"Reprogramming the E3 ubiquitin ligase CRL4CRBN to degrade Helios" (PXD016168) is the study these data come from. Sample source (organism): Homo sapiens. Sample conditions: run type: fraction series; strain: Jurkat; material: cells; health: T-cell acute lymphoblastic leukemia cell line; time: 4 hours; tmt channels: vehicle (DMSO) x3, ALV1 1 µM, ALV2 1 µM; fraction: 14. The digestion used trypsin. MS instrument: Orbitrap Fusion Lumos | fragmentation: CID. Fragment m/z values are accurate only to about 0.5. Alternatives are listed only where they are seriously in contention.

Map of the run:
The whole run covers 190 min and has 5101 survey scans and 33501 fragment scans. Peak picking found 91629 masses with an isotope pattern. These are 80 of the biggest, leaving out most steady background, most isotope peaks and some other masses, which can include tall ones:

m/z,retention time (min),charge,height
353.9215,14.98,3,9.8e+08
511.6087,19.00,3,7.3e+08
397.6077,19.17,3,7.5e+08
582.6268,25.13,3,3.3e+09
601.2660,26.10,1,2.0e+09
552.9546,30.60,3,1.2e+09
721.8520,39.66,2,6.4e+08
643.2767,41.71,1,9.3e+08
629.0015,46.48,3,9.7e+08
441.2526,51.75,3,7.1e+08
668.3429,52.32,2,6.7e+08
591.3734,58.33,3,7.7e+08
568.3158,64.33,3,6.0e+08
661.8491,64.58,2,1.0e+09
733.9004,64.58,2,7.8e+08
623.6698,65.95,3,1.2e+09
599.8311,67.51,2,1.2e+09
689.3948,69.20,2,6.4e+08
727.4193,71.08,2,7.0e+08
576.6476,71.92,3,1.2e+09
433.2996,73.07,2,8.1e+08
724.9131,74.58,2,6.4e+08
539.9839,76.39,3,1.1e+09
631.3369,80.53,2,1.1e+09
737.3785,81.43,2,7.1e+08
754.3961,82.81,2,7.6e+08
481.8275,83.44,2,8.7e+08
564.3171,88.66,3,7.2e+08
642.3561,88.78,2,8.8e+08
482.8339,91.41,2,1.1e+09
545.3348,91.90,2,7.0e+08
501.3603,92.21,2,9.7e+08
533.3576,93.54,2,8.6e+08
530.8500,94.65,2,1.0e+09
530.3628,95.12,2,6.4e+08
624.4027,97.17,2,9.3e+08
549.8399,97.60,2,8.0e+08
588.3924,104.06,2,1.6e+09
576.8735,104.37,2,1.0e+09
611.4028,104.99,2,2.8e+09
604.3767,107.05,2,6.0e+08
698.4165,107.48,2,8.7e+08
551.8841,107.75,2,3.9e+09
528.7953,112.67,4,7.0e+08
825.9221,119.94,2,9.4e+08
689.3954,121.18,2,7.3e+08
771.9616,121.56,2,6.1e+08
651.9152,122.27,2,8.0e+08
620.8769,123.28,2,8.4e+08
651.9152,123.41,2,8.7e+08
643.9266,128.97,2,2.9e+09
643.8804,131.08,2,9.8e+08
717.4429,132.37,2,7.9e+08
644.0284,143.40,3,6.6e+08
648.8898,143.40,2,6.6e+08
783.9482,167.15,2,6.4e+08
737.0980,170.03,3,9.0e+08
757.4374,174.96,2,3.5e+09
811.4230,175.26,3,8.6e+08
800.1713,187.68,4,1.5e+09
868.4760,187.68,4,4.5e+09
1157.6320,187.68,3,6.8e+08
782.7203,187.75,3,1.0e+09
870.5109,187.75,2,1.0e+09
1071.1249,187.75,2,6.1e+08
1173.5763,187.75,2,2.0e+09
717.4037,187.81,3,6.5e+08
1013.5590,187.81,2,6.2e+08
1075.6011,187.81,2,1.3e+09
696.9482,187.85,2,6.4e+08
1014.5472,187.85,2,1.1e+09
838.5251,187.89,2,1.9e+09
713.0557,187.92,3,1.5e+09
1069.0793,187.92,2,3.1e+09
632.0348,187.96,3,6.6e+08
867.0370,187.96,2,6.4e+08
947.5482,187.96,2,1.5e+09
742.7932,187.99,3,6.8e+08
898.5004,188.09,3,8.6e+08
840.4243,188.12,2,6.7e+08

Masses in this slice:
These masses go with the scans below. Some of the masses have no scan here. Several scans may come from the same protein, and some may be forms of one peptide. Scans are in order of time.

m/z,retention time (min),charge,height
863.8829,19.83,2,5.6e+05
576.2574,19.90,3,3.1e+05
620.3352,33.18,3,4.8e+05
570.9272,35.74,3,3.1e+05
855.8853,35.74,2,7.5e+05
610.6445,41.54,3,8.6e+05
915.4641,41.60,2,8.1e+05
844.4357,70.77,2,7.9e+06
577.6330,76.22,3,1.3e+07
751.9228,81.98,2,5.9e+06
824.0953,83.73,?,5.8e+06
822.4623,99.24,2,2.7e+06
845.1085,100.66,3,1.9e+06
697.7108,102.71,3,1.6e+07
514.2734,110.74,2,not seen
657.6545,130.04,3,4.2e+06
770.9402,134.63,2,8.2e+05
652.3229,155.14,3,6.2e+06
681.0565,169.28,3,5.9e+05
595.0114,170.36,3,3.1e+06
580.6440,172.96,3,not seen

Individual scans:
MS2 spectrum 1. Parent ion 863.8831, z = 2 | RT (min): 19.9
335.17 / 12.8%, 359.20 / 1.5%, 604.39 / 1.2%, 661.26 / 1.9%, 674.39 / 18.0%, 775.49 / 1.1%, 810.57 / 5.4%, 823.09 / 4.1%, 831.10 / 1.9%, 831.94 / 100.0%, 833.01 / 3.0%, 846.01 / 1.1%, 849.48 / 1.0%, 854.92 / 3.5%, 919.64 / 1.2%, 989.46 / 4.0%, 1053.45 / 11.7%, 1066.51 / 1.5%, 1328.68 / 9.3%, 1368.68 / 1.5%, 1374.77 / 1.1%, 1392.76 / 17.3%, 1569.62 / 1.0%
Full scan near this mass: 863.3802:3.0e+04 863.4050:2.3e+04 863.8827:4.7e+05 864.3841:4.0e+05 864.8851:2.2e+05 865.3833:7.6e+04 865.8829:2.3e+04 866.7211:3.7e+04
Annotated peaks: y2 (335.17), y5 (604.39), y6 (661.26), y10 (1053.45), b1 (359.20), b4 (674.39), b5 (775.49), b7 (919.64), b8 (1066.51), b12 (1392.76), precursor-H2O++ (854.92)
Putative IDs: {"(tmt)-ESLDTGSM(ox)GPGDC(cam)R": 0.99}
Source protein: Protein KHNYN (KHNYN, O15037)

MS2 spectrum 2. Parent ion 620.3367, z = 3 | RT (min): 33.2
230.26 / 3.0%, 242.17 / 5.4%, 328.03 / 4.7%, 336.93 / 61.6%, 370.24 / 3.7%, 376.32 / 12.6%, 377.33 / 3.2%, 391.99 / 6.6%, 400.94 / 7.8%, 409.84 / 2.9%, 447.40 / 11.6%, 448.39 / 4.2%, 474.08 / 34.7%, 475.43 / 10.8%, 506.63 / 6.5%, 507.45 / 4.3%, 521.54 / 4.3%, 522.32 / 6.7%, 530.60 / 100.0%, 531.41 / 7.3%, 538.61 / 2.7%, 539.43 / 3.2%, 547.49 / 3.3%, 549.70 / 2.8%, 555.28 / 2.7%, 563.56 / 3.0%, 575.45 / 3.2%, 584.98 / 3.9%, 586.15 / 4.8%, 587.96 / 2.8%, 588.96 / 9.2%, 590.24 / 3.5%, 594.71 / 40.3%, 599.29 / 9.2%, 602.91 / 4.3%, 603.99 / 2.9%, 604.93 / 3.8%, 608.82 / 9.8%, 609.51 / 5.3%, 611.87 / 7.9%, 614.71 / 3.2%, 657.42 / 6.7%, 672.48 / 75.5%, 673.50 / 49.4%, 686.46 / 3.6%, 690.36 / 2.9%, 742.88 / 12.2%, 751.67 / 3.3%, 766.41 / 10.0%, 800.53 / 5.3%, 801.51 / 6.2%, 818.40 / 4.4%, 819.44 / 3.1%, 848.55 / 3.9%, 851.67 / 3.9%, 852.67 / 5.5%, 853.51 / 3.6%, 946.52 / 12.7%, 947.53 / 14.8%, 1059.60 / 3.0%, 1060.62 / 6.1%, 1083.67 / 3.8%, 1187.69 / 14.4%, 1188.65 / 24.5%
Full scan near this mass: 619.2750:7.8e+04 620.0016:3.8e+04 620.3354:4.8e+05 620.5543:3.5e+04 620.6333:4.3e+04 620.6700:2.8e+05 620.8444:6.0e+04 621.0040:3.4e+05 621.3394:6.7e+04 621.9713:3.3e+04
Annotated peaks: y1 (376.32), y2 (447.40), y3 (575.45), y4 (672.48), y4++ (336.93), y5 (800.53), b4 (690.36), b5 (818.40), b6 (946.52), b6++ (474.08), b7 (1059.60), b7++ (530.60), b8 (1187.69), b8++ (594.71), b5-NH3 (801.51), y1 isotope (377.33), y2 isotope (448.39)
Putative IDs: {"(tmt)-DSEEQQLQPQAK(tmt)": 0.99}
Source protein: BCL-6 corepressor-like protein 1 (BCORL1, Q5H9F3)

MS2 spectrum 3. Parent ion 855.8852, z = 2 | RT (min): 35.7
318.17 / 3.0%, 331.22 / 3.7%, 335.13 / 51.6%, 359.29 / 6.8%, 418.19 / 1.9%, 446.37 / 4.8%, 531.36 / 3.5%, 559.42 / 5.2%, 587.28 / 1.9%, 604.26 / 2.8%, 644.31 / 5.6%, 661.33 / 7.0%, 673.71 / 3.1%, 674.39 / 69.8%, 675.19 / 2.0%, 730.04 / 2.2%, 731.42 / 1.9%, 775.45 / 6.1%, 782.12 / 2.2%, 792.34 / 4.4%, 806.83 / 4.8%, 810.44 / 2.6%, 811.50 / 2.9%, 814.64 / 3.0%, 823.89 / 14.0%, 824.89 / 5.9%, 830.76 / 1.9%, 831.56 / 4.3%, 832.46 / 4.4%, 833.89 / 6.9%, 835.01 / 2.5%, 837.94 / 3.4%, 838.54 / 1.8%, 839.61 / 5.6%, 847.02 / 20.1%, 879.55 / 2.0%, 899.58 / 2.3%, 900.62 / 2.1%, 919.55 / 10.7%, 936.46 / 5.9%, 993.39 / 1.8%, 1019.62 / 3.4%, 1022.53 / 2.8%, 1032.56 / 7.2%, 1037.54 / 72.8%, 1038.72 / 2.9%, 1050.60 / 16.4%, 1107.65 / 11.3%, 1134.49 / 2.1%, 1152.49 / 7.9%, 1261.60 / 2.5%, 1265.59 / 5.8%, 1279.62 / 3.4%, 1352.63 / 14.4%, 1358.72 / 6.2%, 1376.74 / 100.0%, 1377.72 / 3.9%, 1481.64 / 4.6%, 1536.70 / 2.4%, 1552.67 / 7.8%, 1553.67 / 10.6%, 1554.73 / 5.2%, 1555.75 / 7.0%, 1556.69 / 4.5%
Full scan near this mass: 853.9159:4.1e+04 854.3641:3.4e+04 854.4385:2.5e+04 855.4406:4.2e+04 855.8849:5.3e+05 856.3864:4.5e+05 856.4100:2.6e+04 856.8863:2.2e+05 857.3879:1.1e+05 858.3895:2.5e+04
Compared with scan 1, the neutral mass is about 16.00 Da lighter. Shared peaks include scan 1's b1, b4, b5, b7, y2, y5 and y6. Shifted by that mass: scan 1's b8 to 1050.60, b12 to 1376.74, y10 to 1037.54.
Annotated peaks: y2 (335.13), y5 (604.26), y6 (661.33), y7 (792.34), y8 (879.55), y9 (936.46), y10 (1037.54), y11 (1152.49), y12 (1265.59), y13 (1352.63), b1 (359.29), b2 (446.37), b3 (559.42), b4 (674.39), b5 (775.45), b6 (832.46), b7 (919.55), b8 (1050.60), b9 (1107.65), b11 (1261.60), b12 (1376.74), b13 (1536.70), y2-NH3 (318.17), y5-NH3 (587.28), y6-NH3 (644.31), y11-H2O (1134.49), b8-H2O (1032.56), b12-H2O (1358.72), a1 (331.22), a3 (531.36), a8 (1022.53), precursor-H2O++ (847.02), b4 isotope (675.19), y10 isotope (1038.72), b12 isotope (1377.72)
Putative IDs: {"(tmt)-ESLDTGSMGPGDC(cam)R": 0.99}
Source protein: Protein KHNYN (KHNYN, O15037)

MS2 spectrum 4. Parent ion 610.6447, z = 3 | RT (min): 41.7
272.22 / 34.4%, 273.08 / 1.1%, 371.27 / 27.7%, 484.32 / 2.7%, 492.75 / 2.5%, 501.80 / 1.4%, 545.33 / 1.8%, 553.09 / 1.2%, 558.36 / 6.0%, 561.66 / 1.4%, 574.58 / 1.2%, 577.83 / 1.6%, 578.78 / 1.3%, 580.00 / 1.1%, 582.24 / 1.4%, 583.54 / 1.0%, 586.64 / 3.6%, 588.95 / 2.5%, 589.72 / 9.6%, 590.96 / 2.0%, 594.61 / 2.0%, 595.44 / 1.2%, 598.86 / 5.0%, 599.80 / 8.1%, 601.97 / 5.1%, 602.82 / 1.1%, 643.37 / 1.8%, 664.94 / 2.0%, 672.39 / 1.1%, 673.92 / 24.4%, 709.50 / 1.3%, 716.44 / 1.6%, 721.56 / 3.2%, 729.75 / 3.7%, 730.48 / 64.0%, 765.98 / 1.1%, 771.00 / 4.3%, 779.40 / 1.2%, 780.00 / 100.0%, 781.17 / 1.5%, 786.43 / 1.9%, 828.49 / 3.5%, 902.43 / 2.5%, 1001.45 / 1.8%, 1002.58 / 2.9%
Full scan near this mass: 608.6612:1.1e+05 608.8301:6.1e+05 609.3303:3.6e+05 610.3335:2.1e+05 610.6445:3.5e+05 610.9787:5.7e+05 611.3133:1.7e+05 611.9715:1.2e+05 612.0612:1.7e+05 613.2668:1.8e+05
Annotated peaks: y2 (272.22), y3 (371.27), y4 (484.32), b3 (558.36), b9 (1002.58), b12++ (673.92), b13++ (730.48), b14++ (780.00), b9-H2O++ (492.75), b12-H2O++ (664.94), b13-H2O++ (721.56), b14-H2O++ (771.00)
Putative IDs: {"(tmt)-NDVGGGGSESQELVPR": 0.90}

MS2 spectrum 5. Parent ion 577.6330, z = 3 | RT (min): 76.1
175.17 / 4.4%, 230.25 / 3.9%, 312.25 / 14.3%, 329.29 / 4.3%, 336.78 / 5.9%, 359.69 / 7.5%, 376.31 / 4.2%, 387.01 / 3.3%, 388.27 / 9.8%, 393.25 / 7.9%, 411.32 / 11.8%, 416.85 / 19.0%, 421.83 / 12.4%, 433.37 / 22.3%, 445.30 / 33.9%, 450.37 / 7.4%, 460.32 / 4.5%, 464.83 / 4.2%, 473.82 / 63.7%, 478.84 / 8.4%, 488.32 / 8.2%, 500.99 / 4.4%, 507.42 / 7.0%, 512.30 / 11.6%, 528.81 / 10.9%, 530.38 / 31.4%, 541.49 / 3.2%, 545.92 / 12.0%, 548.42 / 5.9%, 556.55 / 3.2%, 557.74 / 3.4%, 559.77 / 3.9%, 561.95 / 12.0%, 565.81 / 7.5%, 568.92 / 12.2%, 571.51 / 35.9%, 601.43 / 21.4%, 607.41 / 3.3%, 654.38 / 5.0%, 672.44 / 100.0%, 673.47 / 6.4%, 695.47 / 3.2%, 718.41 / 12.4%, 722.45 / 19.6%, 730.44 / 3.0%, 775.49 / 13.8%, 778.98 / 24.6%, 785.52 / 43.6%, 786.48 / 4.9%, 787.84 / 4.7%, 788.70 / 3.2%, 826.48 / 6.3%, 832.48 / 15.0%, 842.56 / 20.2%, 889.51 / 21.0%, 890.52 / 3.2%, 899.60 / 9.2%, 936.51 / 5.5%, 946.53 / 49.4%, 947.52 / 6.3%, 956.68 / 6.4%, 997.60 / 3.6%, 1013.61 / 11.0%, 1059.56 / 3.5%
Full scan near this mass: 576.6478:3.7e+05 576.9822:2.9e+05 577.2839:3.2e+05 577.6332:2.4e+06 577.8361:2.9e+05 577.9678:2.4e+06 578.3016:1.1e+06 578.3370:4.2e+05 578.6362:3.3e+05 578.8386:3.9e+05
Annotated peaks: y1 (175.17), y2 (312.25), y3 (411.32), y5 (718.41), y6 (775.49), y6++ (388.27), y7 (832.48), y7++ (416.85), y8 (889.51), y8++ (445.30), y9 (946.53), y9++ (473.82), y10 (1059.56), y10++ (530.38), y11++ (565.81), b2 (488.32), b3 (601.43), b4 (672.44), b5 (785.52), b6 (842.56), b6++ (421.83), b7 (899.60), b7++ (450.37), b8 (956.68), b8++ (478.84), b9 (1013.61), b9++ (507.42), b13++ (778.98), b4-H2O (654.38), a2 (460.32), b4 isotope (673.47), b5 isotope (786.48), y8 isotope (890.52), y9 isotope (947.52)
Putative IDs: {"(tmt)-EEIALGGGGFC(cam)VHR": 0.99}
Source protein: Protein KHNYN (KHNYN, O15037)

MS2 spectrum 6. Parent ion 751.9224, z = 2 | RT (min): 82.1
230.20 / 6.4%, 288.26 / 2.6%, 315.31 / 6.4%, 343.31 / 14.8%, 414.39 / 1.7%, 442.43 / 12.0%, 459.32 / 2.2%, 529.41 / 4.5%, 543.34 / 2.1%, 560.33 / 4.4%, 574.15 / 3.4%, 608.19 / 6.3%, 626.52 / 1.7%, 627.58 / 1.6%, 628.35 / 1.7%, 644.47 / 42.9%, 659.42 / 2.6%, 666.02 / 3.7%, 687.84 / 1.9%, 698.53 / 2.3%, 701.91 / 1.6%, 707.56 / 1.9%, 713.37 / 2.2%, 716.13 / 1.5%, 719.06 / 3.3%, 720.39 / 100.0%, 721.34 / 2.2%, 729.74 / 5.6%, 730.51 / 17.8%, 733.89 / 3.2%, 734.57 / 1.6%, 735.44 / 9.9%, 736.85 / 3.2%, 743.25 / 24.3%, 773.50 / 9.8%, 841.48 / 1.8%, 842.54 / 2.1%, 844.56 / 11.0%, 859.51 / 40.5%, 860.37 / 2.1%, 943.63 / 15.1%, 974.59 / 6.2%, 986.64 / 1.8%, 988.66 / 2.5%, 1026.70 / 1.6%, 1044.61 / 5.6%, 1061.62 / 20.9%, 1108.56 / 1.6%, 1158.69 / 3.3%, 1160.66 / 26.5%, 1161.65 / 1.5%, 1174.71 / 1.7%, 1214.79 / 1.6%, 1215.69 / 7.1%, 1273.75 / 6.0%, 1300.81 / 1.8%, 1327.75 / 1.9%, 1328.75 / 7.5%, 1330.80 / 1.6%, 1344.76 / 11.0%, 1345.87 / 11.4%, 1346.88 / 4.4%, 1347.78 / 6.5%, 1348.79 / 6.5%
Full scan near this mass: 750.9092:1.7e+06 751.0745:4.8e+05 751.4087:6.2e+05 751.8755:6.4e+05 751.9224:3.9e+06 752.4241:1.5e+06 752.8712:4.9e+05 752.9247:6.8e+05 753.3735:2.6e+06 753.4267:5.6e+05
Annotated peaks: y2 (288.26), y4 (459.32), y5 (560.33), y6 (659.42), y7 (730.51), y8 (859.51), y9 (974.59), y10 (1061.62), y11 (1160.66), b1 (343.31), b2 (442.43), b3 (529.41), b4 (644.47), b5 (773.50), b6 (844.56), b7 (943.63), b9 (1158.69), b10 (1215.69), b11 (1328.75), y5-NH3 (543.34), y8-NH3 (842.54), b8-H2O (1026.70), a1 (315.31), a2 (414.39), precursor-H2O++ (743.25), y8 isotope (860.37), y11 isotope (1161.65)
Putative IDs: {"(tmt)-LVSDEAVTNGLR": 0.99}
Source protein: Vang-like protein 1 (VANGL1, Q8TAA9)

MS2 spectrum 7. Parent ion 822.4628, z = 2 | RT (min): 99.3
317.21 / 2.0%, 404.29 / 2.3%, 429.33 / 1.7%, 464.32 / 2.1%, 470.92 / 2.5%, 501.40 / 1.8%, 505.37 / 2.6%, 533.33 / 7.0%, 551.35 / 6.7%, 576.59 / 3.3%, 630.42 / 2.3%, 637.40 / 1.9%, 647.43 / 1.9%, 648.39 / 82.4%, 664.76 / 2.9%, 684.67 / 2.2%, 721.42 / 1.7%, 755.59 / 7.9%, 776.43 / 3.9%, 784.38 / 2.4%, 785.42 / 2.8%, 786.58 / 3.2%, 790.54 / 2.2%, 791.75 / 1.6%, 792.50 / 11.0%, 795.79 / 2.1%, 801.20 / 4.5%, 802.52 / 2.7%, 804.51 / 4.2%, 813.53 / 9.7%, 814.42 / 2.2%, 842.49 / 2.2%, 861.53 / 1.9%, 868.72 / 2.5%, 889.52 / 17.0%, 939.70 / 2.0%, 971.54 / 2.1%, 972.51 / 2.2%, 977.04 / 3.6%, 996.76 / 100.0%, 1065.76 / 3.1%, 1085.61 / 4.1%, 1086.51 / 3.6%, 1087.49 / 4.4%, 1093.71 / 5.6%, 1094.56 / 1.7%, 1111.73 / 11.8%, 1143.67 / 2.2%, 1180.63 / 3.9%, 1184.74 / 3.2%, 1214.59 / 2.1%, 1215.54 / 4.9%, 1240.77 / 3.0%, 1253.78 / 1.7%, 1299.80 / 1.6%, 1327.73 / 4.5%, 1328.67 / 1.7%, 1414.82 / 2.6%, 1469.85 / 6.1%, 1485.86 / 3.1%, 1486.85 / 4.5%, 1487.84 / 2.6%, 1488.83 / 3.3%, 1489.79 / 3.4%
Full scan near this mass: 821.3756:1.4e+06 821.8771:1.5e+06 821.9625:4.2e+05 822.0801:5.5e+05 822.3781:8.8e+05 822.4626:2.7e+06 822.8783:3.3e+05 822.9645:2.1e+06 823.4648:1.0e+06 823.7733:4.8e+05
Annotated peaks: y7 (755.59), y8 (868.72), y9 (939.70), y10 (996.76), y11 (1111.73), y12 (1240.77), y13 (1327.73), b1 (317.21), b2 (404.29), b3 (533.33), b4 (648.39), b6 (776.43), b7 (889.52), b9 (1085.61), b10 (1184.74), b13 (1469.85), y11-H2O (1093.71), b4-H2O (630.42), b11-H2O (1253.78), a3 (505.37), precursor-H2O++ (813.53), b9 isotope (1086.51), y11-H2O isotope (1094.56), y13 isotope (1328.67)
Putative IDs: {"(tmt)-SSEN(deam)GALPVVSVVR": 0.99}
Source protein: Exosome complex component CSL4 (EXOSC1, Q9Y3B2)

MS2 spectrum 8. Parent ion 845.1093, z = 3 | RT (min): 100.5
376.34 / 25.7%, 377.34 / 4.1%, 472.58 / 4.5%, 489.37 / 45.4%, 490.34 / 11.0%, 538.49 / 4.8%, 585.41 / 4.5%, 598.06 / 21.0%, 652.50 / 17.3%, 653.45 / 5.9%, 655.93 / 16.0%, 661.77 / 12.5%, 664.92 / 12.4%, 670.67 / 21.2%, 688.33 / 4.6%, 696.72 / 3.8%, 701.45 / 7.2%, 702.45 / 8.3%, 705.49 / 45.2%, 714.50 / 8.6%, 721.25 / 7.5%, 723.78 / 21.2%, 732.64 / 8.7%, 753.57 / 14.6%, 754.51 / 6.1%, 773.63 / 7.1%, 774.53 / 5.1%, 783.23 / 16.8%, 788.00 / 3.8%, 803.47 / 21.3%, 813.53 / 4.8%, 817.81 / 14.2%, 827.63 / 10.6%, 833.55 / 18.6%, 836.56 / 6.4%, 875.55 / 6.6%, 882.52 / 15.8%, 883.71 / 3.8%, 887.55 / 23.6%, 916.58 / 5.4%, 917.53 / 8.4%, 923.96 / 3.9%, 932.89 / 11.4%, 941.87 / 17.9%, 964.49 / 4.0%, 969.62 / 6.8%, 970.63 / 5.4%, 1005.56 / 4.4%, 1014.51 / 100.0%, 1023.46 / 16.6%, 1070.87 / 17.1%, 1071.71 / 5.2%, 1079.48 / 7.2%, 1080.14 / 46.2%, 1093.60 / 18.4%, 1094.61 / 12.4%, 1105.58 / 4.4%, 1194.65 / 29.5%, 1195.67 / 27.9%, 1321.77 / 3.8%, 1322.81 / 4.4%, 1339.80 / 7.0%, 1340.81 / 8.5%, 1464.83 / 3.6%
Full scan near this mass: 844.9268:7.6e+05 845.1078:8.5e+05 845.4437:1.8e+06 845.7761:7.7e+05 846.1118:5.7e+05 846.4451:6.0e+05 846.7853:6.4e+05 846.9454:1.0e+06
Annotated peaks: y1 (376.34), y2 (489.37), y3 (652.50), y4 (753.57), y5 (882.52), y6 (969.62), y10 (1339.80), y10++ (670.67), y11++ (721.25), b6 (875.55), b8 (1093.60), b9 (1194.65), b9++ (598.06), b12++ (732.64), b13++ (783.23), b16++ (941.87), b17++ (1023.46), b18++ (1079.48), y10-H2O (1321.77), y10-NH3 (1322.81), y2 isotope (490.34), y3 isotope (653.45), y4 isotope (754.51), y5 isotope (883.71), y6 isotope (970.63), b8 isotope (1094.61), b9 isotope (1195.67)
Putative IDs: {"(tmt)-TVQTSESMTPTATSETYLK(tmt)": 0.99}
Source protein: AFG1-like ATPase (AFG1L, Q8WV93)

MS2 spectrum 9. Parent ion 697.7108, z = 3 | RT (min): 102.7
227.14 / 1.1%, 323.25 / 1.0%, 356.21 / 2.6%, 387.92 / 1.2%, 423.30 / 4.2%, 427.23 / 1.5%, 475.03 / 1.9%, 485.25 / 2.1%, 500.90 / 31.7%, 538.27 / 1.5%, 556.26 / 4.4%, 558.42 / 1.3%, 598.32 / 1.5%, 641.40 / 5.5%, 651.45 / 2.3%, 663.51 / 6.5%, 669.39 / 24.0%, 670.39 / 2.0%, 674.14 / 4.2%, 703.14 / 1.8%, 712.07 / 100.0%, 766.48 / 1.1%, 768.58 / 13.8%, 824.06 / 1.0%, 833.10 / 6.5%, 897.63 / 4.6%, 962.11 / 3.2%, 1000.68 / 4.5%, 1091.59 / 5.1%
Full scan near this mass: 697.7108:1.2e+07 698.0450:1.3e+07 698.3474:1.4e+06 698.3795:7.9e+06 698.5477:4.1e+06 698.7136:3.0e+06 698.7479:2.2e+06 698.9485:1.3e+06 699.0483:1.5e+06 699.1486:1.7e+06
Annotated peaks: y6 (1000.68), y6++ (500.90), y9++ (663.51), y10++ (712.07), y11++ (768.58), y12++ (833.10), y13++ (897.63), y14++ (962.11), y15+++ (674.14), b4 (427.23), b5 (556.26), b6 (669.39), b10 (1091.59), b8-H2O++ (423.30), a6 (641.40), b6 isotope (670.39)
Putative IDs: {"APEEELPPLDPEEIRK(tmt)": 0.99}
Source protein: Ribonucleoprotein PTB-binding 1 (RAVER1, Q8IY67)

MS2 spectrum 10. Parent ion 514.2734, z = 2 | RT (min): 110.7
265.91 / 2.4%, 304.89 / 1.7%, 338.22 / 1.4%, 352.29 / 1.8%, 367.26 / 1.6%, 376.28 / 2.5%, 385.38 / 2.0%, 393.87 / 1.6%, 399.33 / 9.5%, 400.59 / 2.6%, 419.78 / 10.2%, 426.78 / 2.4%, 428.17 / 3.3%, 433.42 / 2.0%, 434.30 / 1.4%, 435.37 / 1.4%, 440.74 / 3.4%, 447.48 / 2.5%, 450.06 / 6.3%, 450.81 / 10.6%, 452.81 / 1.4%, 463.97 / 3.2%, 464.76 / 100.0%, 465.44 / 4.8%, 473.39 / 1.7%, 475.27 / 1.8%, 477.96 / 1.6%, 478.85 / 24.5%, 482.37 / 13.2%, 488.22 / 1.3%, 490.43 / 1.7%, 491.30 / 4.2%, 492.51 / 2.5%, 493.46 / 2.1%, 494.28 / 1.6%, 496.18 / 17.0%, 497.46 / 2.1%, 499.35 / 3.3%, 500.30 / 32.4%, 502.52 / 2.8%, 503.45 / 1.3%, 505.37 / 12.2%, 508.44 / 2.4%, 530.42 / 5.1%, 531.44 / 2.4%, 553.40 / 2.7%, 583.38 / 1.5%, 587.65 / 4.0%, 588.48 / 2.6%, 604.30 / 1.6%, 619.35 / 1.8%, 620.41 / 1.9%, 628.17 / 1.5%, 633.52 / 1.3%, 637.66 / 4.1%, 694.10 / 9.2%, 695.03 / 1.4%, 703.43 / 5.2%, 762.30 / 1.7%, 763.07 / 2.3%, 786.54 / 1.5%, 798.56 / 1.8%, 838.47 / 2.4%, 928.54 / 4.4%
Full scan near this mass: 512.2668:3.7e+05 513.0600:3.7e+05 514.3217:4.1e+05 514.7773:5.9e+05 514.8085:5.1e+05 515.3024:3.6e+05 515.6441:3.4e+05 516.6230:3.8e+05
Annotated peaks: none made
Putative IDs: unknown

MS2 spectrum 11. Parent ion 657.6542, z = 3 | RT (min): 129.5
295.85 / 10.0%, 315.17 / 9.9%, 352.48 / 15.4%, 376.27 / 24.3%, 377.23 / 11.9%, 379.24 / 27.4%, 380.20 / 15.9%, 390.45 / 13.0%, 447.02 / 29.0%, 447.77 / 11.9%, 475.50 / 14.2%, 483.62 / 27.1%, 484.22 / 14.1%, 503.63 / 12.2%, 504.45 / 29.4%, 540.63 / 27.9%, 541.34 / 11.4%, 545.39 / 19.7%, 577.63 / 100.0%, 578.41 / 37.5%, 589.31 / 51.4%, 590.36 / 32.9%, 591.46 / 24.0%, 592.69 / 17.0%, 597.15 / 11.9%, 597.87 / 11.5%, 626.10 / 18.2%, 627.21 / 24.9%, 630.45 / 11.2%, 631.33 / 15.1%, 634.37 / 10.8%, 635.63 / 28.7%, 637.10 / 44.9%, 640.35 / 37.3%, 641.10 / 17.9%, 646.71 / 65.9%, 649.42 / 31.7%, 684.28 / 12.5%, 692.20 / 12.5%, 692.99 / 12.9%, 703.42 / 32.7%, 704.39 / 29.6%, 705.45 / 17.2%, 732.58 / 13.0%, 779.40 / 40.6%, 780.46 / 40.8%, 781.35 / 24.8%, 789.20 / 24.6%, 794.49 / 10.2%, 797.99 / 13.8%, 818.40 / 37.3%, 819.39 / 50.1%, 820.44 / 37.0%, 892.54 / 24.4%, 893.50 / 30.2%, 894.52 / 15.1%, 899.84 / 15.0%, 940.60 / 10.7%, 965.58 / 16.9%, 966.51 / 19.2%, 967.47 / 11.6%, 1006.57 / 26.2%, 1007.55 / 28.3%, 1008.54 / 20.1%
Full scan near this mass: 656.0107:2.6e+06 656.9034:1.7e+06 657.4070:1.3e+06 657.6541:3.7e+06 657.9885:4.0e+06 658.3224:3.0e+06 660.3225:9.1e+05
Annotated peaks: y3 (379.24), y5 (589.31), y6 (703.42), y7 (818.40), y8 (965.58), b4 (779.40), b5 (892.54), b6 (1006.57), b7++ (577.63)
Putative IDs: {"(tmt)-YQEELNFDNPLGM(ox)R": 0.99}
Source protein: Ubiquitin carboxyl-terminal hydrolase 15 (USP15, Q9Y4E8)

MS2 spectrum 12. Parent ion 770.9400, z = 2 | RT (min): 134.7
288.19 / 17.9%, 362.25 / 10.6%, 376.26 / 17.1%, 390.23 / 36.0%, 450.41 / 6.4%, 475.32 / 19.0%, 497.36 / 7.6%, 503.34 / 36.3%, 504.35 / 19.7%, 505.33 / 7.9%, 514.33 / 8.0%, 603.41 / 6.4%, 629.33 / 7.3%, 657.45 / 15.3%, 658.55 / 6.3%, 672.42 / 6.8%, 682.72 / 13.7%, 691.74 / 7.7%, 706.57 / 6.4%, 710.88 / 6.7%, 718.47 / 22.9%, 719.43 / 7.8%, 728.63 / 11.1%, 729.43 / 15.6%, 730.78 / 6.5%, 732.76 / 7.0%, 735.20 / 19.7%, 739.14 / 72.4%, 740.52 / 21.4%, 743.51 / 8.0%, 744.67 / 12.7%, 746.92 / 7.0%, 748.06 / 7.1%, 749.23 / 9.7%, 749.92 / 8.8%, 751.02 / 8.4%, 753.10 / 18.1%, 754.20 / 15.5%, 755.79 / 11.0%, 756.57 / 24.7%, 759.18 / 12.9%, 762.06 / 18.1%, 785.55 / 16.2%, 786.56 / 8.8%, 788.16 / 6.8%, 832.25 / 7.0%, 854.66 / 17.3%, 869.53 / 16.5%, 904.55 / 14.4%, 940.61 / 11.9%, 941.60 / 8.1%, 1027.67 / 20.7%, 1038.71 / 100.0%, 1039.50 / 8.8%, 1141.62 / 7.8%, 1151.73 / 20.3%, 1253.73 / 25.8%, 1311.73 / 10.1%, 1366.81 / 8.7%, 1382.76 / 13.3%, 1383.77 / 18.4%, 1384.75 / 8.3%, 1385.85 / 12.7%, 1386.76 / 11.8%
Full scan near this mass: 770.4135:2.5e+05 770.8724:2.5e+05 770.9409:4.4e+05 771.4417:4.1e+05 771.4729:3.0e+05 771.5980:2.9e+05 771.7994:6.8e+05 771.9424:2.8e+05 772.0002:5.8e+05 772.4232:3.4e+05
Annotated peaks: y2 (288.19), y4 (514.33), y6 (672.42), y7 (785.55), y9 (941.60), y10 (1038.71), y11 (1151.73), b1 (390.23), b2 (503.34), b4 (657.45), b5 (756.57), b6 (869.53), b7 (940.61), b8 (1027.67), b10 (1253.73), b11 (1366.81), y4-NH3 (497.36), a1 (362.25), a2 (475.32), a4 (629.33), precursor-H2O++ (762.06), b4 isotope (658.55), y7 isotope (786.56)
Putative IDs: {"(tmt)-C(cam)LPGVLASPELR": 0.99}
Source protein: BCL-6 corepressor-like protein 1 (BCORL1, Q5H9F3)

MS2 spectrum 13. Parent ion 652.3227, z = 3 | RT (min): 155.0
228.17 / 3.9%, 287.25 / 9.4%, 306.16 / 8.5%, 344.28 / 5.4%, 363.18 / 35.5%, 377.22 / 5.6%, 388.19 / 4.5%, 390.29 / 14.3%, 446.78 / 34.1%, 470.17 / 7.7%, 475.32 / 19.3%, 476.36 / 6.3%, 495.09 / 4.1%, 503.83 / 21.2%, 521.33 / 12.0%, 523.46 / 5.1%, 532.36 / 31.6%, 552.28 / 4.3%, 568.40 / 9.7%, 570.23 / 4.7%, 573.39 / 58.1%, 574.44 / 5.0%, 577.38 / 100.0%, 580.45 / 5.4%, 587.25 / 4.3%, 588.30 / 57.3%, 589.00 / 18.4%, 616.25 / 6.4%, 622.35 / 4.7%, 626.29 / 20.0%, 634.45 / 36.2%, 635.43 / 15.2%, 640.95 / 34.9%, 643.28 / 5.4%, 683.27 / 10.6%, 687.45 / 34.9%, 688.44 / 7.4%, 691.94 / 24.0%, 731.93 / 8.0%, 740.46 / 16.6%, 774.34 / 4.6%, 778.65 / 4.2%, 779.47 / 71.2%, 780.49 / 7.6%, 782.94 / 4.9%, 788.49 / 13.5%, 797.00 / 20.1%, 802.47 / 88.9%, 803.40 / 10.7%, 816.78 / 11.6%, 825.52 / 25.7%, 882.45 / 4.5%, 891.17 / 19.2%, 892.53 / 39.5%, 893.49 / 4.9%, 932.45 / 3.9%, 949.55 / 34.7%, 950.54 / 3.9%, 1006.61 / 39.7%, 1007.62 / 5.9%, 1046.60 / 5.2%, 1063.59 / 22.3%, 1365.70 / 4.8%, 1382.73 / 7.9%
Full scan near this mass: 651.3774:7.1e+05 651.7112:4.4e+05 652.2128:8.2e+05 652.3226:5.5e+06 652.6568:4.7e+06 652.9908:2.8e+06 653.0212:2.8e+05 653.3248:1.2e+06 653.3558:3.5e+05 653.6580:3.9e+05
Relative to scan 11, this peptide measures about 15.99 Da lighter. Recurring here: scan 11's b4, b5, b6 and b7++. Moved by the same mass: scan 11's y3 to 363.18, y5 to 573.39, y6 to 687.45, y7 to 802.47, y8 to 949.55.
Annotated peaks: y2 (306.16), y3 (363.18), y5 (573.39), y5++ (287.25), y6 (687.45), y6++ (344.28), y7 (802.47), y8 (949.55), y8++ (475.32), y9 (1063.59), y9++ (532.36), y10++ (589.00), b2 (521.33), b4 (779.47), b4++ (390.29), b5 (892.53), b5++ (446.78), b6 (1006.61), b6++ (503.83), b7++ (577.38), b9 (1382.73), b9++ (691.94), b10++ (740.46), b11++ (797.00), b12++ (825.52), b13++ (891.17), y9-NH3 (1046.60), y9-H2O++ (523.46), b7-H2O++ (568.40), b9-NH3 (1365.70), a3 (622.35), y5 isotope (574.44), y6 isotope (688.44), b4 isotope (780.49), y7 isotope (803.40), b5 isotope (893.49), y8 isotope (950.54), b6 isotope (1007.62)
Putative IDs: {"(tmt)-YQEELNFDNPLGMR": 0.99}
Source protein: Ubiquitin carboxyl-terminal hydrolase 15 (USP15, Q9Y4E8)

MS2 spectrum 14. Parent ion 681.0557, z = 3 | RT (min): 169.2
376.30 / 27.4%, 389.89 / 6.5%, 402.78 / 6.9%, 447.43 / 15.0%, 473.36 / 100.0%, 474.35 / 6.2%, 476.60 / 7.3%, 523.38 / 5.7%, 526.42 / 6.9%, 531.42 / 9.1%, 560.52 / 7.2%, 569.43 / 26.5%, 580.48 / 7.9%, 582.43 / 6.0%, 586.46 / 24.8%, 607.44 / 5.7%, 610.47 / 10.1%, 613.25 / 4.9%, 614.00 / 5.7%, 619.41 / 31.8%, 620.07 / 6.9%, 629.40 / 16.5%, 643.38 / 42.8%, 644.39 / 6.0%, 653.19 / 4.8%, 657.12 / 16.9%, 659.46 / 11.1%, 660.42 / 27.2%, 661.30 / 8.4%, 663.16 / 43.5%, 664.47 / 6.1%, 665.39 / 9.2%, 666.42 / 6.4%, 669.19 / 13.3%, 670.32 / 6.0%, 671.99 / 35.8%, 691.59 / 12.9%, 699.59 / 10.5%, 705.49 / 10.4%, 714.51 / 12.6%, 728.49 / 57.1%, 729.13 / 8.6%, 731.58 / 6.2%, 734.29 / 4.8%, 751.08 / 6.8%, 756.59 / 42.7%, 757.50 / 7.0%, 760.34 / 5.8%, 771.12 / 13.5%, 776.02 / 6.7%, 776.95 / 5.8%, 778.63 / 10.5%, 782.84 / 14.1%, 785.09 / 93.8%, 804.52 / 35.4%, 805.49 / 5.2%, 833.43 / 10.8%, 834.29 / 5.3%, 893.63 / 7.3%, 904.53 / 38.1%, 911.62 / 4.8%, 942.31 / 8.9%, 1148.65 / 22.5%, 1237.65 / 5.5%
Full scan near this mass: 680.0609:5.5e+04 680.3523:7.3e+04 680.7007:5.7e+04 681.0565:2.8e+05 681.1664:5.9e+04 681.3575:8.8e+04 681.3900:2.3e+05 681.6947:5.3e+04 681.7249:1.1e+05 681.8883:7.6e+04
Annotated peaks: y1 (376.30), y2 (473.36), y3 (586.46), y4 (699.59), y5 (756.59), y6 (893.63), y6++ (447.43), y10++ (691.59), b3 (531.42), b4 (660.42), b6 (904.53), b8 (1148.65), b10++ (671.99), b11++ (728.49), b12++ (785.09), b13++ (833.43), b10-H2O++ (663.16), b12-H2O++ (776.02), y8++ or y3-NH3 (569.43), b9++ or y9++ (643.38), y2 isotope (474.35), b4 isotope (661.30)
Putative IDs: {"(tmt)-ATEEPFPFHGLLPK(tmt)": 0.99}
Source protein: Tripeptidyl-peptidase 2 (TPP2, P29144)

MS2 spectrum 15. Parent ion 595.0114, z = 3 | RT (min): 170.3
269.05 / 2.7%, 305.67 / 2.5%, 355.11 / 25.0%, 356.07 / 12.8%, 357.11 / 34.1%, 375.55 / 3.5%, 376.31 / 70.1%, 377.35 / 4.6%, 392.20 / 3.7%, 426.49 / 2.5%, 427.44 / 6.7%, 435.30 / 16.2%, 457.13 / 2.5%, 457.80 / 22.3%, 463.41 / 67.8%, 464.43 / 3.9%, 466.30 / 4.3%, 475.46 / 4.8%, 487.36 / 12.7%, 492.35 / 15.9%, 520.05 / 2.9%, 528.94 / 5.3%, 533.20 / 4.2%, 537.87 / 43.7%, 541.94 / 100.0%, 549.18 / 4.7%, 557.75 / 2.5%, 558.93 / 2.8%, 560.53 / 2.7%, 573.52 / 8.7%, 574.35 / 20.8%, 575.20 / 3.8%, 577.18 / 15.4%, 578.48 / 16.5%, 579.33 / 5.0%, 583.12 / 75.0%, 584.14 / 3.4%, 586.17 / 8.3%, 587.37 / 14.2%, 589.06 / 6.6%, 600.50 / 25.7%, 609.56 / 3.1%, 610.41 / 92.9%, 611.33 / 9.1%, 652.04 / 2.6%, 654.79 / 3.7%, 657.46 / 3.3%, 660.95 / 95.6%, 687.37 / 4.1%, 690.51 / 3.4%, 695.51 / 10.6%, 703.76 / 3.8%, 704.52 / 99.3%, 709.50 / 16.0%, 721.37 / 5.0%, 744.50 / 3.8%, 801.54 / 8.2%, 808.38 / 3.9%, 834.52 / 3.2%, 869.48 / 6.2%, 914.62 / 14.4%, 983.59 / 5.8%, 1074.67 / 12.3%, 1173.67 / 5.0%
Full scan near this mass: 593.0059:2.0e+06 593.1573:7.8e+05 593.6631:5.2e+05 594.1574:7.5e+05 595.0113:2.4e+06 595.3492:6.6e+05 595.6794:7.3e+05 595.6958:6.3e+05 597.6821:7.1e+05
Annotated peaks: y1 (376.31), y2 (463.41), y3 (610.41), y4 (709.50), y5 (869.48), y5++ (435.30), b3 (487.36), b4 (600.50), b5 (657.46), b6 (744.50), b7 (801.54), b8 (914.62), b8++ (457.80), b9 (1074.67), b9++ (537.87), b10 (1173.67), b10++ (587.37), b11++ (660.95), b12++ (704.52), b9-H2O++ (528.94), b10-H2O++ (578.48), b11-H2O++ (652.04), b12-H2O++ (695.51), y1 isotope (377.35), y2 isotope (464.43), y3 isotope (611.33)
Putative IDs: {"(tmt)-SGIIGSGLC(cam)VFSK(tmt)": 0.99}
Source protein: Sphingomyelin phosphodiesterase 2 (SMPD2, O60906)

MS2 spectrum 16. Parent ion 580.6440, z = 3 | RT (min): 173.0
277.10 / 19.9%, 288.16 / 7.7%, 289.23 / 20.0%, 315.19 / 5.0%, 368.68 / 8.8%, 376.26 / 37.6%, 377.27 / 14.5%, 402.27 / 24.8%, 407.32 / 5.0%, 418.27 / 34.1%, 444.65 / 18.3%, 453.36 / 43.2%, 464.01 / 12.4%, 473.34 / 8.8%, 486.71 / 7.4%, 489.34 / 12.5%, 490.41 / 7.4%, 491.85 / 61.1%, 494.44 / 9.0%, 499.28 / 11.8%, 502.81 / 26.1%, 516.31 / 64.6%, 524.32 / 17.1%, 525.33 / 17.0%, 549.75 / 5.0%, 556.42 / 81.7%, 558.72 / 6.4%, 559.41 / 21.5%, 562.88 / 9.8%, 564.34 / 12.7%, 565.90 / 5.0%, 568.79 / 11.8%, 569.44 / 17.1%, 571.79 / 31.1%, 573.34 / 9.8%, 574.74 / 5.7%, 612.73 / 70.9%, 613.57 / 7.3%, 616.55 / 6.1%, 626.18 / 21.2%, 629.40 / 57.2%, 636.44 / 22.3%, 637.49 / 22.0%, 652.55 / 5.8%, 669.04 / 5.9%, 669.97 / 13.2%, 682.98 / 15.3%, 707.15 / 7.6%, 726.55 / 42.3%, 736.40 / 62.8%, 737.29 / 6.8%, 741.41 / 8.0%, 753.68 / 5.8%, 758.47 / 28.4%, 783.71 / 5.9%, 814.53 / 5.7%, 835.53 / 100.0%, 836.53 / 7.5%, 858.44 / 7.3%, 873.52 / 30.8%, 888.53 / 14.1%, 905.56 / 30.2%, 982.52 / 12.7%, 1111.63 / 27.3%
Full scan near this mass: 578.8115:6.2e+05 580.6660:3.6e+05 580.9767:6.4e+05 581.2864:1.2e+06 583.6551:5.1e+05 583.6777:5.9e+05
Annotated peaks: y2 (289.23), y3 (402.27), y4 (516.31), y5 (629.40), y5++ (315.19), y6 (758.47), y7 (905.56), y7++ (453.36), y8++ (502.81), b3 (573.34), b4 (736.40), b5 (835.53), b5++ (418.27), b6 (982.52), b6++ (491.85), b7 (1111.63), b7++ (556.42), b8++ (612.73), b9++ (669.97), b10++ (726.55), b11++ (783.71), y4-NH3 (499.28), y6-NH3 (741.41), y7-NH3 (888.53), precursor-H2O+++ (574.74), b4 isotope (737.29), b5 isotope (836.53)
Putative IDs: {"(tmt)-DDIYVFEININR": 0.99}
Source protein: Ubiquitin carboxyl-terminal hydrolase 15 (USP15, Q9Y4E8)

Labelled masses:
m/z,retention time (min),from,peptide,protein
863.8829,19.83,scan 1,(tmt)-ESLDTGSM(ox)GPGDC(cam)R,KHNYN
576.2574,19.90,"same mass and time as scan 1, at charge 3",(tmt)-ESLDTGSM(ox)GPGDC(cam)R,KHNYN
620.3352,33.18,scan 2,(tmt)-DSEEQQLQPQAK(tmt),BCORL1
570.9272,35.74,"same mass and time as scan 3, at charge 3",(tmt)-ESLDTGSMGPGDC(cam)R,KHNYN
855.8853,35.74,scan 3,(tmt)-ESLDTGSMGPGDC(cam)R,KHNYN
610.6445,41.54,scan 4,(tmt)-NDVGGGGSESQELVPR,-
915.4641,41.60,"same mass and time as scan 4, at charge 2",(tmt)-NDVGGGGSESQELVPR,-
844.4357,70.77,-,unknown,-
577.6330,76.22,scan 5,(tmt)-EEIALGGGGFC(cam)VHR,KHNYN
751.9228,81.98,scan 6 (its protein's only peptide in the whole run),(tmt)-LVSDEAVTNGLR,VANGL1 (rests on one peptide)
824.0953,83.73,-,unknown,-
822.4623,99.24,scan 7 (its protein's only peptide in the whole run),(tmt)-SSEN(deam)GALPVVSVVR,EXOSC1 (rests on one peptide)
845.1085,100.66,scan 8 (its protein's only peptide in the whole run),(tmt)-TVQTSESMTPTATSETYLK(tmt),AFG1L (rests on one peptide)
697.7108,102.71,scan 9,APEEELPPLDPEEIRK(tmt),RAVER1
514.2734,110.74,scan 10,unknown,-
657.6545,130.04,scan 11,(tmt)-YQEELNFDNPLGM(ox)R,USP15
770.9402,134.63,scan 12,(tmt)-C(cam)LPGVLASPELR,BCORL1
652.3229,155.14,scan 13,(tmt)-YQEELNFDNPLGMR,USP15
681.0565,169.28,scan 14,(tmt)-ATEEPFPFHGLLPK(tmt),TPP2
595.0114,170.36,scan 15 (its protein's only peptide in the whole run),(tmt)-SGIIGSGLC(cam)VFSK(tmt),SMPD2 (rests on one peptide)
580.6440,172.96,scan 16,(tmt)-DDIYVFEININR,USP15

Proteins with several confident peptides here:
- Scans 1, 3 and 5: 2 peptides of Protein KHNYN (KHNYN, O15037). These scans cover residues 233-246 and 310-323 of its 678 residues.
- Scans 2 and 12: 2 peptides of BCL-6 corepressor-like protein 1 (BCORL1, Q5H9F3). These scans cover residues 489-500 and 1126-1137 of its 1785 residues.
- Scans 11, 13 and 16: 2 peptides of Ubiquitin carboxyl-terminal hydrolase 15 (USP15, Q9Y4E8). These scans cover residues 322-335 and 547-558 of its 981 residues.